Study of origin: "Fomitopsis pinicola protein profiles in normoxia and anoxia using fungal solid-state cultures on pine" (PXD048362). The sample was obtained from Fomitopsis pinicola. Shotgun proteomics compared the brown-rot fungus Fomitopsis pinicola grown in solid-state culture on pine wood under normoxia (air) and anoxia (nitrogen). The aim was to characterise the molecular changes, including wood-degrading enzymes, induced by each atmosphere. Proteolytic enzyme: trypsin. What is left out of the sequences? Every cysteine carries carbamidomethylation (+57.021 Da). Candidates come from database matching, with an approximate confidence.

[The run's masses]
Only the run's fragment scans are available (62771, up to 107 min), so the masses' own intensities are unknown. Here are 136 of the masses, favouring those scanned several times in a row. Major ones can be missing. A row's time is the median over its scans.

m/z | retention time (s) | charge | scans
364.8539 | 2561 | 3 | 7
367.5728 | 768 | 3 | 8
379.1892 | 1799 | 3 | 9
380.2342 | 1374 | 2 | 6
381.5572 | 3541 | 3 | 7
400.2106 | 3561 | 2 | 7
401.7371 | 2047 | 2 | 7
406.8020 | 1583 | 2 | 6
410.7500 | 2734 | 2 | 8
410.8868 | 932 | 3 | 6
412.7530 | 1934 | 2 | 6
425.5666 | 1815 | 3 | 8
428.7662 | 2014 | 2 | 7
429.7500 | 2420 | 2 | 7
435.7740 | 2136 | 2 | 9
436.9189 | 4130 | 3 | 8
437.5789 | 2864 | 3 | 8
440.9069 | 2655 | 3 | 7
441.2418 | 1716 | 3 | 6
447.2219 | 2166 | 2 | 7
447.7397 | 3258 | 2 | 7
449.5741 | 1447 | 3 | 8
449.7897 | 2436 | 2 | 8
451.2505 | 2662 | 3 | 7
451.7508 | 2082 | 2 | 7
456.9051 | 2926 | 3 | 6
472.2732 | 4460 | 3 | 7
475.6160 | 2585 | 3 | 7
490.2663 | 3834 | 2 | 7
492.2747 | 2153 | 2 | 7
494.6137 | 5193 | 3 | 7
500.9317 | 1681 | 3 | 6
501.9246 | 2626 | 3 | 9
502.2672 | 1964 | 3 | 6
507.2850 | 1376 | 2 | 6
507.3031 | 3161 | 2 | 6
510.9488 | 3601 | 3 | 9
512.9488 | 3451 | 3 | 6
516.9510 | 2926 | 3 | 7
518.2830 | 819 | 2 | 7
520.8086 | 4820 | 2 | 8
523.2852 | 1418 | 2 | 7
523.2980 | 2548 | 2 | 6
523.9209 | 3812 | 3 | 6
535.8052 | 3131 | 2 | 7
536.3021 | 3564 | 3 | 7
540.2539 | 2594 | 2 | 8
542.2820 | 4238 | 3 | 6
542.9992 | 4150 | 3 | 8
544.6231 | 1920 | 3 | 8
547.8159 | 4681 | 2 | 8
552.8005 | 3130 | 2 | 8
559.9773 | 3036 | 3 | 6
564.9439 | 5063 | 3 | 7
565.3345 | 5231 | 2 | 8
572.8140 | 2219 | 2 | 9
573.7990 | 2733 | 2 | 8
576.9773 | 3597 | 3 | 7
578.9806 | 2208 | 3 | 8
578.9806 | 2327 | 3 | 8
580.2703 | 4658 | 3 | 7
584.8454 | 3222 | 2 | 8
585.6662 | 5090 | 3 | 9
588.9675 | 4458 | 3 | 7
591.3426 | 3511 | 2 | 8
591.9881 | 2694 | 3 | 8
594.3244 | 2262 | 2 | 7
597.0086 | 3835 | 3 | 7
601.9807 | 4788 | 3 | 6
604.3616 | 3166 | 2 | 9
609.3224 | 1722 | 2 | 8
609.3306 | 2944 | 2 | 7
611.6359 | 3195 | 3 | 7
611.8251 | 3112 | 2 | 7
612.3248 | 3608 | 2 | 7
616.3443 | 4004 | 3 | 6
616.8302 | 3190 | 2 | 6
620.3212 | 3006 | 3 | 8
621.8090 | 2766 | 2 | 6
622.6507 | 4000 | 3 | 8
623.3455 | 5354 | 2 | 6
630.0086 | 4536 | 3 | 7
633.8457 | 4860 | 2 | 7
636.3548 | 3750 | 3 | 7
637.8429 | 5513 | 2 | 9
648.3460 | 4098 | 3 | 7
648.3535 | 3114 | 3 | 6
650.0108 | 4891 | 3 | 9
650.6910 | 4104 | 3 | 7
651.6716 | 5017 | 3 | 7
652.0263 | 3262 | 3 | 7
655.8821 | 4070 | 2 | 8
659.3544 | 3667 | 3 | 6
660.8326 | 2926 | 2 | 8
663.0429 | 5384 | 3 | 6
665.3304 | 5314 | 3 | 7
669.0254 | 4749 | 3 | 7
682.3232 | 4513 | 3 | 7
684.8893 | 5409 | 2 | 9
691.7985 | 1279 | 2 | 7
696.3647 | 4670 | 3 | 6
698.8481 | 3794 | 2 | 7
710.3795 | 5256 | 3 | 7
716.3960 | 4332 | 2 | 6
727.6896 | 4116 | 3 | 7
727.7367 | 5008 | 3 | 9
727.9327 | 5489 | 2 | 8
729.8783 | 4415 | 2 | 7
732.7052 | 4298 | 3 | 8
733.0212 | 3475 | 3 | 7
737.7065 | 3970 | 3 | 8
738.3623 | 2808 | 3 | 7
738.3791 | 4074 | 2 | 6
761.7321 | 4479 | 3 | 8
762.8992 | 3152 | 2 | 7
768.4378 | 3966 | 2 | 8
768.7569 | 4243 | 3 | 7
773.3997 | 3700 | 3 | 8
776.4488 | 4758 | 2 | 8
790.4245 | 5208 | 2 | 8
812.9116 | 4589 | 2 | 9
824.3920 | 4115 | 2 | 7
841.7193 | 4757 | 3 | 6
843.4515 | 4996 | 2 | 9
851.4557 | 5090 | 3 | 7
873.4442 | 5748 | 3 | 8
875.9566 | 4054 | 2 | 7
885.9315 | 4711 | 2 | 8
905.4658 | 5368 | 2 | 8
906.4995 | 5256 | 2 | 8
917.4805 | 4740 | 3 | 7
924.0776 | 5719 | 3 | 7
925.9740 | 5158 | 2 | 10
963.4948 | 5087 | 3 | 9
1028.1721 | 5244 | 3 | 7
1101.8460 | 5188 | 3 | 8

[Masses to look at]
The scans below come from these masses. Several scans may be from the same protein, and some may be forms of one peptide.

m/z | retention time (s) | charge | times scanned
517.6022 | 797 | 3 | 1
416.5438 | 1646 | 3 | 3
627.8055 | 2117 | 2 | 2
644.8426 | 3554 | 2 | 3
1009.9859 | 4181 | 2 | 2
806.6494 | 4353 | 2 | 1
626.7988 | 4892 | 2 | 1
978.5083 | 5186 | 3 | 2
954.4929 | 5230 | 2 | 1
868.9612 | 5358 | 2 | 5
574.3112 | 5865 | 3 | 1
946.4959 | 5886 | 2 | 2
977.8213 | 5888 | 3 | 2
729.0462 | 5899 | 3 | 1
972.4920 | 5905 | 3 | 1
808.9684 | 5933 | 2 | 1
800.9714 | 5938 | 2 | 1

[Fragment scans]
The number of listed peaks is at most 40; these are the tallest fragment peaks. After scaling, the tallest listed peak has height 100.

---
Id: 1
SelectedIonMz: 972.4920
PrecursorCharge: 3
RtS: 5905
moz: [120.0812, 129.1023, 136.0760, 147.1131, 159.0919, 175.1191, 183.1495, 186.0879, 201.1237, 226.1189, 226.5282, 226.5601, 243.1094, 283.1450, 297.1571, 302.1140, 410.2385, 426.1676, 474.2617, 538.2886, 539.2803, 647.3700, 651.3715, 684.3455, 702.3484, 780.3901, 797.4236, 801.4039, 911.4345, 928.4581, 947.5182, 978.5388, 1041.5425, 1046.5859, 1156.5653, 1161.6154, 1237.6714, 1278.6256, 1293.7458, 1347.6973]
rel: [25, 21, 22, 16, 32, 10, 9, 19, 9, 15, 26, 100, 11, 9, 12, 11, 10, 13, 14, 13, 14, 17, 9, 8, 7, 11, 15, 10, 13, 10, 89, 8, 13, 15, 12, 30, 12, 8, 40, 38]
Likeliest peptide: NAGPTGSVLMIDANQVWDVPQAIEYVK
Probability: 99%
Source protein: L-fuconate dehydratase (FOMPIDRAFT_1056027, S8DII5, Fomitopsis schrenkii)
Assigned peaks: 947.5182 = y_8, 1347.6973 = y_11, 159.0919 = imm(W), 1161.6154 = y_10, 136.0760 = imm(Y), 129.1023 = y_1-H2O, 186.0879 = b_2, 147.1131 = y_1, 797.4236 = b_9, 226.1189 = int. PQ, 1046.5859 = y_9, 474.2617 = y_8++, 539.2803 = int. PQAIE, 911.4345 = b_10-NH3, 538.2886 = y_4, 1041.5425 = b_11, 297.1571 = int. PQA, 1156.5653 = b_12, 302.1140 = int. WD, 780.3901 = b_9-NH3, 243.1094 = b_3, 410.2385 = int. PQAI, 928.4581 = b_10, 651.3715 = y_5, 702.3484 = int. PQAIEY

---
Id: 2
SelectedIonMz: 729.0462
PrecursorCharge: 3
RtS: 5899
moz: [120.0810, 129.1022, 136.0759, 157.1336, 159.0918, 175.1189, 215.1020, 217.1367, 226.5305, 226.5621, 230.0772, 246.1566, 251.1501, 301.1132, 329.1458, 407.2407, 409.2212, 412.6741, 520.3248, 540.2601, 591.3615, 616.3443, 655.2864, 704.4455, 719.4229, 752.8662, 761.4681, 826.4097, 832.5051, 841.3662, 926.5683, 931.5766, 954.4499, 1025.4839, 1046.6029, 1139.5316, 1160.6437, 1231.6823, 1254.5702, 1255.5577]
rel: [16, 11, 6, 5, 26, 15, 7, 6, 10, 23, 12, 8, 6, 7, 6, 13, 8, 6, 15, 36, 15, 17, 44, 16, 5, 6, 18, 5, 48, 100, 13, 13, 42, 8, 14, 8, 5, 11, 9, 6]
Likeliest peptide: GVIHIALGAVDNALWDMYAR
Probability: 99%
Source protein: L-fuconate dehydratase (FOMPIDRAFT_1056027, S8DII5, Fomitopsis schrenkii)
Assigned peaks: 841.3662 = y_6, 832.5051 = b_9, 655.2864 = y_5, 954.4499 = y_7, 540.2601 = y_4, 159.0918 = imm(W), 761.4681 = b_8, 616.3443 = b_13++, 704.4455 = b_7, 520.3248 = b_5, 175.1189 = y_1, 591.3615 = b_6, 1046.6029 = b_11, 407.2407 = b_4, 931.5766 = b_10, 230.0772 = int. DN, 129.1022 = a_2, 1231.6823 = b_13, 1254.5702 = y_10, 1025.4839 = y_8, 1139.5316 = y_9, 246.1566 = y_2, 409.2212 = y_3, 215.1020 = int. VD, 301.1132 = int. DNA, 412.6741 = y_6-NH3++, 136.0759 = imm(Y), 329.1458 = int. VDN, 251.1501 = int. IH, 1160.6437 = b_12

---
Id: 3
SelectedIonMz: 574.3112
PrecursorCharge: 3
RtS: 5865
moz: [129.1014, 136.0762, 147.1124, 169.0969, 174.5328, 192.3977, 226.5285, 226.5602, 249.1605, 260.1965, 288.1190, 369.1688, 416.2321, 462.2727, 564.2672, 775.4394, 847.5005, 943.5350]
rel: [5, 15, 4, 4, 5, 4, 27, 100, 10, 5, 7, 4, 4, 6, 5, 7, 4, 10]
Likeliest peptide: YITDAITPAEALAMLK
Probability: 90%
Source protein: L-fuconate dehydratase (FOMPIDRAFT_1056027, S8DII5, Fomitopsis schrenkii)
Assigned peaks: 136.0762 = imm(Y), 249.1605 = a_2, 943.5350 = y_9, 775.4394 = y_7, 288.1190 = int. TDA, 462.2727 = y_4, 260.1965 = y_2, 564.2672 = b_5, 129.1014 = y_1-H2O, 147.1124 = y_1

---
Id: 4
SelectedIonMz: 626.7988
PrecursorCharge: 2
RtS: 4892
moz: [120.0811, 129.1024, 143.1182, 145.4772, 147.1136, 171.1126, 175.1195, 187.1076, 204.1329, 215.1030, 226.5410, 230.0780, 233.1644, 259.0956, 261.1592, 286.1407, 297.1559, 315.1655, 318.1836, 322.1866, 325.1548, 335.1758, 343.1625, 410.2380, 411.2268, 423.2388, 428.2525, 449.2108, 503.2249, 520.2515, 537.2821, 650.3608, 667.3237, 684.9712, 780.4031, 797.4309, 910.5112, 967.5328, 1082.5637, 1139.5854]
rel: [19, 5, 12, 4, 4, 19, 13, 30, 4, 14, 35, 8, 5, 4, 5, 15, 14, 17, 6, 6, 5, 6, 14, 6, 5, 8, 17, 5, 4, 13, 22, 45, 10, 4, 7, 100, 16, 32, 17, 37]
Likeliest peptide: DVEELFANMGK
Probability: 99%
Source protein: L-fuconate dehydratase (FOMPIDRAFT_1056027, S8DII5, Fomitopsis schrenkii)
Assigned peaks: 187.1076 = a_2, 120.0811 = imm(F), 215.1030 = b_2, 520.2515 = y_5, 667.3237 = y_6, 780.4031 = y_7, 335.1758 = y_3, 449.2108 = y_4, 129.1024 = y_1-H2O, 503.2249 = y_5-NH3, 147.1136 = y_1, 204.1329 = y_2
Probably co-isolated: LGDGLFLNTFR, charge 2, m/z 626.84; its peaks: 171.1126 = b_2, 175.1195 = y_1, 286.1407 = b_3, 322.1866 = y_2, 343.1625 = b_4, 650.3608 = y_5, 797.4309 = y_6, 910.5112 = y_7, 967.5328 = y_8, 1082.5637 = y_9, 1139.5854 = y_10

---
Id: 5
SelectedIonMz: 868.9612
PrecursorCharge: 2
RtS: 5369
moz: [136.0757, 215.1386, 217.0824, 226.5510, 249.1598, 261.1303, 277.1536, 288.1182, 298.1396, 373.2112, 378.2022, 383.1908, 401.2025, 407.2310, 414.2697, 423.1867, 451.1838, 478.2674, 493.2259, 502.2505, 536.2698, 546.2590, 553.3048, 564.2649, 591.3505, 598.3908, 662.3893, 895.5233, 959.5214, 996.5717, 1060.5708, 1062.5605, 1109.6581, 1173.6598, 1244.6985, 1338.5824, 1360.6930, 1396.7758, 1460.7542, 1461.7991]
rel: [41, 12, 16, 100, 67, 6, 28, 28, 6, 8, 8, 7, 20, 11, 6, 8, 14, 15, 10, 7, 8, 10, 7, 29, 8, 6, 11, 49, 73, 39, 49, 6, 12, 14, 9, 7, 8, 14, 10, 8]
Against scan 3, the neutral mass is about 16.00 Da heavier. Recurring here: scan 3's b_5. Moved by the same mass: that scan's y_4 to 478.2674, y_9 to 959.5214.
Likeliest peptide: YITDAITPAEALAM[Oxidation]LK
Probability: 99%
Source protein: L-fuconate dehydratase (FOMPIDRAFT_1056027, S8DII5, Fomitopsis schrenkii)
Assigned peaks: 959.5214 = y_9, 249.1598 = a_2, 1060.5708 = y_10, 895.5233 = y_9-CH4SO, 136.0757 = imm(Y), 996.5717 = y_10-CH4SO, 564.2649 = b_5, 288.1182 = int. TDA, 277.1536 = b_2, 401.2025 = int. ITDA, 217.0824 = int. TD, 478.2674 = y_4, 1173.6598 = y_11, 1109.6581 = y_11-CH4SO, 215.1386 = int. IT, 407.2310 = y_3, 662.3893 = y_6, 493.2259 = b_4, 1460.7542 = y_14, 546.2590 = b_5-H2O, 1244.6985 = y_12, 378.2022 = b_3, 536.2698 = a_5, 591.3505 = y_5, 414.2697 = y_4-CH4SO, 298.1396 = int. PAE, 598.3908 = y_6-CH4SO

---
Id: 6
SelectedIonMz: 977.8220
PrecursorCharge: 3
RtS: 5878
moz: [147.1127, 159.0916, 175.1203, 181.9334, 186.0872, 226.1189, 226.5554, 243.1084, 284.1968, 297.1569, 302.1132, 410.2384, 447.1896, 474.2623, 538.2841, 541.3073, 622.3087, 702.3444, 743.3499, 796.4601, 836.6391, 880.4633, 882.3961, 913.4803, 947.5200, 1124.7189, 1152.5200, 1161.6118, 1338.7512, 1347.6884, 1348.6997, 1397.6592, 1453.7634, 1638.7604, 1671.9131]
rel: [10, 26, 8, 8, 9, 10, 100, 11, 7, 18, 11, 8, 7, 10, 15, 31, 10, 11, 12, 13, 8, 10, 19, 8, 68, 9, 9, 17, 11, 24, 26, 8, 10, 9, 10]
Relative to scan 1, this peptide measures about 15.99 Da heavier. The peaks in common include that scan's b_2, b_3, y_1, y_4, y_8, y_8++, y_10 and y_11.
Likeliest peptide: NAGPTGSVLM[Oxidation]IDANQVWDVPQAIEYVK
Probability: 90%
Source protein: L-fuconate dehydratase (FOMPIDRAFT_1056027, S8DII5, Fomitopsis schrenkii)
Assigned peaks: 947.5200 = y_8, 159.0916 = imm(W), 1348.6997 = y_11 iso1, 1347.6884 = y_11, 297.1569 = int. PQA, 1161.6118 = y_10, 538.2841 = y_4, 702.3444 = int. PQAIEY, 243.1084 = b_3, 147.1127 = y_1, 474.2623 = y_8++, 226.1189 = int. AGP, 186.0872 = b_2, 410.2384 = int. PQAI, 447.1896 = int. M[Oxidation]IDA

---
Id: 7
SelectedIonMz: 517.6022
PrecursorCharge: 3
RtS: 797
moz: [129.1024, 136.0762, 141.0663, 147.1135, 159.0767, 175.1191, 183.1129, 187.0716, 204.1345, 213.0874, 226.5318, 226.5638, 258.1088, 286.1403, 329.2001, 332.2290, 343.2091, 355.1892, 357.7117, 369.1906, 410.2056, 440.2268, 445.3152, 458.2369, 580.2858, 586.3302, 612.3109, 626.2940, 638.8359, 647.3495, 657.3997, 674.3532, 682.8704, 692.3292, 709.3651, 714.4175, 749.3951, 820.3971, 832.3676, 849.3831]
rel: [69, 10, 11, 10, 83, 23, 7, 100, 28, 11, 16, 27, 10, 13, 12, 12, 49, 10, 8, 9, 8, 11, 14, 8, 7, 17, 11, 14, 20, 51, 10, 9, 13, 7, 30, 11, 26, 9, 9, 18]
Likeliest peptide: DAAPRDPNGPDLKGK
Probability: 99%
Source protein: L-fuconate dehydratase (FOMPIDRAFT_1056027, S8DII5, Fomitopsis schrenkii)
Assigned peaks: 187.0716 = b_2, 159.0767 = a_2, 129.1024 = y_1-H2O, 647.3495 = y_12++, 204.1345 = y_2, 638.8359 = y_12-NH3++, 445.3152 = y_4, 626.2940 = b_6, 682.8704 = y_13++, 329.2001 = y_6++, 332.2290 = y_3, 213.0874 = int. DP, 440.2268 = int. APRD, 714.4175 = y_7, 147.1135 = y_1, 258.1088 = b_3, 657.3997 = y_6, 674.3532 = y_13-NH3++, 369.1906 = int. PRD, 357.7117 = y_7++, 580.2858 = int. PRDPN

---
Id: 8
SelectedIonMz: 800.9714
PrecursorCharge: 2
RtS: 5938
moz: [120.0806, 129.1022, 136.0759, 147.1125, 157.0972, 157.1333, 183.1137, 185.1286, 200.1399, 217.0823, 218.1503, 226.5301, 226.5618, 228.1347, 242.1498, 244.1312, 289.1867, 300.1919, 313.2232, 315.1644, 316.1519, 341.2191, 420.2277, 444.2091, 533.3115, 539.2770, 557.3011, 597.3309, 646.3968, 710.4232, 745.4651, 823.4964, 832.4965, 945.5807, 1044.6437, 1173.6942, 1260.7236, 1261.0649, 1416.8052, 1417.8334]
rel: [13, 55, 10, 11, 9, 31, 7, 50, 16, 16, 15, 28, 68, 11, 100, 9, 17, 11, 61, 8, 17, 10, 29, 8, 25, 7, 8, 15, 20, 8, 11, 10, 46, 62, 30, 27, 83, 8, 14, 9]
Likeliest peptide: LAGVSEVLSVLLMAAK
Probability: 99%
Source protein: L-fuconate dehydratase (FOMPIDRAFT_1056027, S8DII5, Fomitopsis schrenkii)
Assigned peaks: 242.1498 = b_3, 1260.7236 = y_12, 945.5807 = y_9, 313.2232 = a_4, 129.1022 = y_1-H2O, 185.1286 = b_2, 832.4965 = y_8, 157.1333 = a_2, 1044.6437 = y_10, 420.2277 = y_4, 1173.6942 = y_11, 533.3115 = y_5, 646.3968 = y_6, 289.1867 = y_3, 316.1519 = int. VSE, 200.1399 = y_2-H2O, 217.0823 = int. SE, 218.1503 = y_2, 1416.8052 = y_14, 745.4651 = y_7, 228.1347 = int. AGV, 147.1125 = y_1, 300.1919 = int. VLS, 341.2191 = b_4, 157.0972 = int. GV, 244.1312 = int. GVS, 315.1644 = int. AGVS, 539.2770 = b_6-H2O

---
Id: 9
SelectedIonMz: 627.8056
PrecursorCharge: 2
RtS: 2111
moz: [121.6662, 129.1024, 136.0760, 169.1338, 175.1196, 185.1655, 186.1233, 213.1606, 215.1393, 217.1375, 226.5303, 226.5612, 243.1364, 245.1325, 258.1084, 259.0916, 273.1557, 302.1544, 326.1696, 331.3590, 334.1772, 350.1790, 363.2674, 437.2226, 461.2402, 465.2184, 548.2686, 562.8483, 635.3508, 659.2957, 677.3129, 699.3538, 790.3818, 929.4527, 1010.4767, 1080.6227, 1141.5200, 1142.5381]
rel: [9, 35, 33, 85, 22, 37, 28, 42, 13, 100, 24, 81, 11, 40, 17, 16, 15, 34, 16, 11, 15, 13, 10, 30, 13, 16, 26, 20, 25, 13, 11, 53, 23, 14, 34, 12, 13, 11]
Likeliest peptide: unidentified

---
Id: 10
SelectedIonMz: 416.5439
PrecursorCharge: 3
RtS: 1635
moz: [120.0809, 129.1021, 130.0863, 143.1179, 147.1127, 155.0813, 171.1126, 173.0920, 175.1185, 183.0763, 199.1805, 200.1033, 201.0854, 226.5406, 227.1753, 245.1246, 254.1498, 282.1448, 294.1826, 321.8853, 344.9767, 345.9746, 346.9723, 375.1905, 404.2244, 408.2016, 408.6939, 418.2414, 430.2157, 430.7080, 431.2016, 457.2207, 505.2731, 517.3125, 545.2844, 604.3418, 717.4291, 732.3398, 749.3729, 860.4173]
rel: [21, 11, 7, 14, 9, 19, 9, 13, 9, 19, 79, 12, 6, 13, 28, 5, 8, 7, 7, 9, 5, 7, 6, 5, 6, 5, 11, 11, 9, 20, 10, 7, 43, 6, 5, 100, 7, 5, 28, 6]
Likeliest peptide: EAVAQGFNHFK
Probability: 99%
Source protein: L-fuconate dehydratase (FOMPIDRAFT_1056027, S8DII5, Fomitopsis schrenkii)
Assigned peaks: 749.3729 = y_6, 120.0809 = imm(F), 430.7080 = y_7-NH3++, 183.0763 = b_2-H2O, 173.0920 = a_2, 129.1021 = y_1-H2O, 147.1127 = y_1, 282.1448 = b_3-H2O, 130.0863 = y_1-NH3, 294.1826 = y_2, 201.0854 = b_2, 545.2844 = y_4, 375.1905 = y_6++, 732.3398 = y_6-NH3

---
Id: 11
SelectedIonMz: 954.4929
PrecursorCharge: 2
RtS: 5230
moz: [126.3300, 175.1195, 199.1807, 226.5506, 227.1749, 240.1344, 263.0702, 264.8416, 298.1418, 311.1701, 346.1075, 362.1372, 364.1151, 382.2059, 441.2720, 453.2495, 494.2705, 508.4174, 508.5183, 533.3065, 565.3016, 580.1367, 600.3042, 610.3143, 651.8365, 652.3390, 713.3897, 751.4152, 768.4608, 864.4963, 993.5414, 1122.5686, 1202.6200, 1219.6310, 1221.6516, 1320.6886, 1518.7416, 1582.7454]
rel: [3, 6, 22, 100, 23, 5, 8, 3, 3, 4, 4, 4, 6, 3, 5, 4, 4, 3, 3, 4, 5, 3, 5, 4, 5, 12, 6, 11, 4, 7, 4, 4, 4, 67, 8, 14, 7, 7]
Likeliest peptide: LIVDM[Oxidation]TPEELVSATAFR
Probability: 98%
Source protein: L-fuconate dehydratase (FOMPIDRAFT_1056027, S8DII5, Fomitopsis schrenkii)
Assigned peaks: 1219.6310 = y_11, 227.1749 = b_2, 199.1807 = a_2, 1320.6886 = y_12, 652.3390 = y_6, 751.4152 = y_7, 263.0702 = int. DM[Oxidation], 864.4963 = y_8, 1518.7416 = y_14-CH4SO, 1582.7454 = y_14, 364.1151 = int. DM[Oxidation]T, 175.1195 = y_1, 441.2720 = b_4, 651.8365 = y_12-H2O++, 565.3016 = y_5, 1122.5686 = y_10, 993.5414 = y_9, 494.2705 = y_4, 610.3143 = y_11++, 362.1372 = int. VDM[Oxidation], 1202.6200 = y_11-NH3, 346.1075 = int. DM[Oxidation]T-H2O

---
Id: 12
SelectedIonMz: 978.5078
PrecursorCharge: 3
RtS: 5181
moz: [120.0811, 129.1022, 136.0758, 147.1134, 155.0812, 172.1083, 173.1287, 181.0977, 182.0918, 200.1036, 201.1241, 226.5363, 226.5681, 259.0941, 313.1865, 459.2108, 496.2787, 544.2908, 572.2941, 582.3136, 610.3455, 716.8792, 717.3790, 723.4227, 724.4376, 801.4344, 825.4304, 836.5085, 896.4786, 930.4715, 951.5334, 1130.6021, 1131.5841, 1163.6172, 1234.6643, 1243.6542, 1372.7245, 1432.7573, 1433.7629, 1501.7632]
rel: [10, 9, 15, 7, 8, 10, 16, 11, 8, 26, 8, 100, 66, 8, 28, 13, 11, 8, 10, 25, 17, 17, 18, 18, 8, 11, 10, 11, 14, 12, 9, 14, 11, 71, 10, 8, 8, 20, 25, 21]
Likeliest peptide: unassigned

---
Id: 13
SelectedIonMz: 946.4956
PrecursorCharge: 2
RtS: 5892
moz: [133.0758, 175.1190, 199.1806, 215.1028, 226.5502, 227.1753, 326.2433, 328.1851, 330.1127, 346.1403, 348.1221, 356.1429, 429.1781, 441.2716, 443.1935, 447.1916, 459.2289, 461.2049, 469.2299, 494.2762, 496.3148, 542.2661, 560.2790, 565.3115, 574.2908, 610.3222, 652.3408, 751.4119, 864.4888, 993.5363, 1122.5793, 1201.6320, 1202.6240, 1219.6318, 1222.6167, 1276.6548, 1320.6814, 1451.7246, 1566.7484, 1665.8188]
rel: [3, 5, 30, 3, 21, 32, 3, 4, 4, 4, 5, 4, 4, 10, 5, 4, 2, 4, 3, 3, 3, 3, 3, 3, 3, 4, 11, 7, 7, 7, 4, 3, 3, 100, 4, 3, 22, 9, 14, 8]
Compared with scan 11, this peptide measures about 15.99 Da lighter. Recurring here: scan 11's y_6, y_7, y_8, y_9, y_10, y_11, y_11++ and y_12. Moved by the same mass: scan 11's y_14 to 1566.7484.
Likeliest peptide: LIVDMTPEELVSATAFR
Probability: 98%
Source protein: L-fuconate dehydratase (FOMPIDRAFT_1056027, S8DII5, Fomitopsis schrenkii)
Assigned peaks: 1219.6318 = y_11, 227.1753 = b_2, 199.1806 = a_2, 1320.6814 = y_12, 1566.7484 = y_14, 652.3408 = y_6, 441.2716 = b_4, 1451.7246 = y_13, 1665.8188 = y_15, 864.4888 = y_8, 993.5363 = y_9, 751.4119 = y_7, 348.1221 = int. DMT, 175.1190 = y_1, 610.3222 = y_11++, 328.1851 = int. IVD, 330.1127 = int. DMT-H2O, 447.1916 = int. VDMT, 1122.5793 = y_10, 356.1429 = int. PEE, 469.2299 = int. PEEL, 494.2762 = y_4, 565.3115 = y_5, 1201.6320 = y_11-H2O, 326.2433 = b_3, 215.1028 = int. VD, 459.2289 = int. IVDM

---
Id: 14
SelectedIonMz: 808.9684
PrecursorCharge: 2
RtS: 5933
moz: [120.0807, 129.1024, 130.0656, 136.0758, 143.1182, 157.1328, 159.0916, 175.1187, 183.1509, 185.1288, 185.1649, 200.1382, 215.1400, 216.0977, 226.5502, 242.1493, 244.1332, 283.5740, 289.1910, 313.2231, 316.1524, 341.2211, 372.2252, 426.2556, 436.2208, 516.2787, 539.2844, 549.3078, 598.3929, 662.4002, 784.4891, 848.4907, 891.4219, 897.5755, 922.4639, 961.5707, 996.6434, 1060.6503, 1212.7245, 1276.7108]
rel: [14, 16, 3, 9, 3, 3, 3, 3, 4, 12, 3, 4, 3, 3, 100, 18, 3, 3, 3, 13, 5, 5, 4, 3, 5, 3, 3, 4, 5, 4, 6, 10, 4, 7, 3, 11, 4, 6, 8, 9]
Relative to scan 8, this peptide measures about 15.99 Da heavier. The peaks in common include that scan's b_2, b_3, b_4 and y_3. Shifted by that mass: scan 8's y_4 to 436.2208, y_5 to 549.3078, y_6 to 662.4002, y_8 to 848.4907, y_9 to 961.5707.
Likeliest peptide: LAGVSEVLSVLLM[Oxidation]AAK
Probability: 99%
Source protein: L-fuconate dehydratase (FOMPIDRAFT_1056027, S8DII5, Fomitopsis schrenkii)
Assigned peaks: 242.1493 = b_3, 129.1024 = y_1-H2O, 313.2231 = a_4, 185.1288 = b_2, 961.5707 = y_9, 848.4907 = y_8, 1276.7108 = y_12, 1212.7245 = y_12-CH4SO, 897.5755 = y_9-CH4SO, 1060.6503 = y_10, 784.4891 = y_8-CH4SO, 316.1524 = int. VSE, 436.2208 = y_4, 341.2211 = b_4, 598.3929 = y_6-CH4SO, 996.6434 = y_10-CH4SO, 200.1382 = y_2-H2O, 549.3078 = y_5, 662.4002 = y_6, 372.2252 = y_4-CH4SO, 289.1910 = y_3, 539.2844 = b_6-H2O, 157.1328 = a_2

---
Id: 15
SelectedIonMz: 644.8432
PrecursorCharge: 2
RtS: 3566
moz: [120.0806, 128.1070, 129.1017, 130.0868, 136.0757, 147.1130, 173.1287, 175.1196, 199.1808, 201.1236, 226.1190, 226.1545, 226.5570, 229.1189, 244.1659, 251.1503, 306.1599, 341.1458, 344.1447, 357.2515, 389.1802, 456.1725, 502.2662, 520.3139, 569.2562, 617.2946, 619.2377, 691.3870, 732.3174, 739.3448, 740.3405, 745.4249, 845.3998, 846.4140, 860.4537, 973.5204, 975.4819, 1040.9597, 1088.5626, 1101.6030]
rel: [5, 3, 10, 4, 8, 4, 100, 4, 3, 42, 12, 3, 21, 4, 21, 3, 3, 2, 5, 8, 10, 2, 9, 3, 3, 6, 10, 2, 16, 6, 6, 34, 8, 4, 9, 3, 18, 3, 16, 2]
Likeliest peptide: SIIDDPQYLPK
Probability: 99%
Source protein: L-fuconate dehydratase (FOMPIDRAFT_1056027, S8DII5, Fomitopsis schrenkii)
Assigned peaks: 173.1287 = a_2, 201.1236 = b_2, 745.4249 = y_6, 244.1659 = y_2, 975.4819 = y_8, 1088.5626 = y_9, 226.1190 = int. PQ, 389.1802 = int. PQY, 129.1017 = y_1-H2O, 502.2662 = int. PQYL, 860.4537 = y_7, 136.0757 = imm(Y), 357.2515 = y_3, 344.1447 = int. IDD, 229.1189 = int. ID, 130.0868 = y_1-NH3, 147.1130 = y_1, 520.3139 = y_4, 226.1545 = y_2-H2O, 456.1725 = int. DDPQ, 341.1458 = int. DPQ

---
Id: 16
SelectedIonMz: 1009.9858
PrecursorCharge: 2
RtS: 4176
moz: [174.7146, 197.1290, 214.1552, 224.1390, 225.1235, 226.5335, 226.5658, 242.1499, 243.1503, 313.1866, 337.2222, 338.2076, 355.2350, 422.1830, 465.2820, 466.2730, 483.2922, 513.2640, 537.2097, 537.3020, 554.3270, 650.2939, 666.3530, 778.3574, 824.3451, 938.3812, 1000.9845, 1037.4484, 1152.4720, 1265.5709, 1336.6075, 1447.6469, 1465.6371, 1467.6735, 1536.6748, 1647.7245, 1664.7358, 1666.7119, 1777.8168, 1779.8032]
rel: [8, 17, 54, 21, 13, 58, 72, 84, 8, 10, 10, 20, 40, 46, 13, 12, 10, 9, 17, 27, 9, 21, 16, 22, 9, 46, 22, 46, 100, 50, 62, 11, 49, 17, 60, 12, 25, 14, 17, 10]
Likeliest peptide: QLLQAEAIDVCQIDSCR
Probability: 99%
Source protein: L-fuconate dehydratase (FOMPIDRAFT_1056027, S8DII5, Fomitopsis schrenkii)
Assigned peaks: 1152.4720 = y_9, 242.1499 = b_2, 1336.6075 = y_11, 1536.6748 = y_13, 214.1552 = a_2, 1265.5709 = y_10, 1465.6371 = y_12, 422.1830 = y_3, 1037.4484 = y_8, 938.3812 = y_7, 355.2350 = b_3, 537.3020 = b_5-NH3, 1664.7358 = y_14, 778.3574 = y_6, 1000.9845 = precursor-H2O++, 650.2939 = y_5, 224.1390 = b_2-H2O, 338.2076 = b_3-NH3, 1777.8168 = y_15, 537.2097 = y_4, 666.3530 = b_6-NH3, 465.2820 = b_4-H2O, 225.1235 = b_2-NH3, 466.2730 = b_4-NH3, 1647.7245 = y_14-NH3, 1447.6469 = y_12-H2O, 313.1866 = int. LQA, 337.2222 = b_3-H2O, 483.2922 = b_4, 554.3270 = b_5, 824.3451 = y_14-NH3++

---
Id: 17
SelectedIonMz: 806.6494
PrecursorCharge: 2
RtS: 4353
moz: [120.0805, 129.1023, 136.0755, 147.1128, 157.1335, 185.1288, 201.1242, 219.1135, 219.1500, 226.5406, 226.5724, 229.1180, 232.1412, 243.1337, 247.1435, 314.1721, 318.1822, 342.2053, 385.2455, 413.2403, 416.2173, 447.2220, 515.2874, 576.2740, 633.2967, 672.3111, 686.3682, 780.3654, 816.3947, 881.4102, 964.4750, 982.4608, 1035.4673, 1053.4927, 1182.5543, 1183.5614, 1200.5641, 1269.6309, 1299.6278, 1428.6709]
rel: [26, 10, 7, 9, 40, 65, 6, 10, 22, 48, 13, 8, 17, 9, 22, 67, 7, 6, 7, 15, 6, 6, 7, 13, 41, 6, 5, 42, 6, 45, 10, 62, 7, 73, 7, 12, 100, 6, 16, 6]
Likeliest peptide: unidentified
Part of the spectrum fits: ALEVFATTFGGSAEGR, charge 2, m/z 806.90; its peaks: 185.1288 = b_2, 232.1412 = y_2, 314.1721 = b_3, 413.2403 = b_4, 576.2740 = y_6, 633.2967 = y_7, 780.3654 = y_8, 881.4102 = y_9, 982.4608 = y_10, 1053.4927 = y_11, 1200.5641 = y_12, 1299.6278 = y_13, 1428.6709 = y_14

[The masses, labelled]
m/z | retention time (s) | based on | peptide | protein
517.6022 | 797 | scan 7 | DAAPRDPNGPDLKGK | L-fuconate dehydratase (S8DII5)
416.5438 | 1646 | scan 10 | EAVAQGFNHFK | L-fuconate dehydratase (S8DII5)
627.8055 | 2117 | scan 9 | no label | -
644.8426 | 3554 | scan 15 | SIIDDPQYLPK | L-fuconate dehydratase (S8DII5)
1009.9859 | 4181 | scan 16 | QLLQAEAIDVCQIDSCR | L-fuconate dehydratase (S8DII5)
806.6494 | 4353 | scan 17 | no label | -
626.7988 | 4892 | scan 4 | DVEELFANMGK | L-fuconate dehydratase (S8DII5)
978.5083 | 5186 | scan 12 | no label | -
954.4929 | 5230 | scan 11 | LIVDM[Oxidation]TPEELVSATAFR | L-fuconate dehydratase (S8DII5)
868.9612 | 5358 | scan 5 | YITDAITPAEALAM[Oxidation]LK | L-fuconate dehydratase (S8DII5)
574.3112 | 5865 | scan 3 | YITDAITPAEALAMLK | L-fuconate dehydratase (S8DII5)
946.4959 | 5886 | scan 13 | LIVDMTPEELVSATAFR | L-fuconate dehydratase (S8DII5)
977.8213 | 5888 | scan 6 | NAGPTGSVLM[Oxidation]IDANQVWDVPQAIEYVK | L-fuconate dehydratase (S8DII5)
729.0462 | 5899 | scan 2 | GVIHIALGAVDNALWDMYAR | L-fuconate dehydratase (S8DII5)
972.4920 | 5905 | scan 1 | NAGPTGSVLMIDANQVWDVPQAIEYVK | L-fuconate dehydratase (S8DII5)
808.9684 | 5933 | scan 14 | LAGVSEVLSVLLM[Oxidation]AAK | L-fuconate dehydratase (S8DII5)
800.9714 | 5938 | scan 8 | LAGVSEVLSVLLMAAK | L-fuconate dehydratase (S8DII5)

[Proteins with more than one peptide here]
- Scans 1, 2, 3, 4, 5, 6, 7, 8, 10, 11, 13, 14, 15 and 16: 10 peptides of L-fuconate dehydratase (FOMPIDRAFT_1056027, S8DII5, Fomitopsis schrenkii). These scans cover residues 77-87, 106-125, 134-166, 207-217, 236-288 and 338-370 of its 468 residues.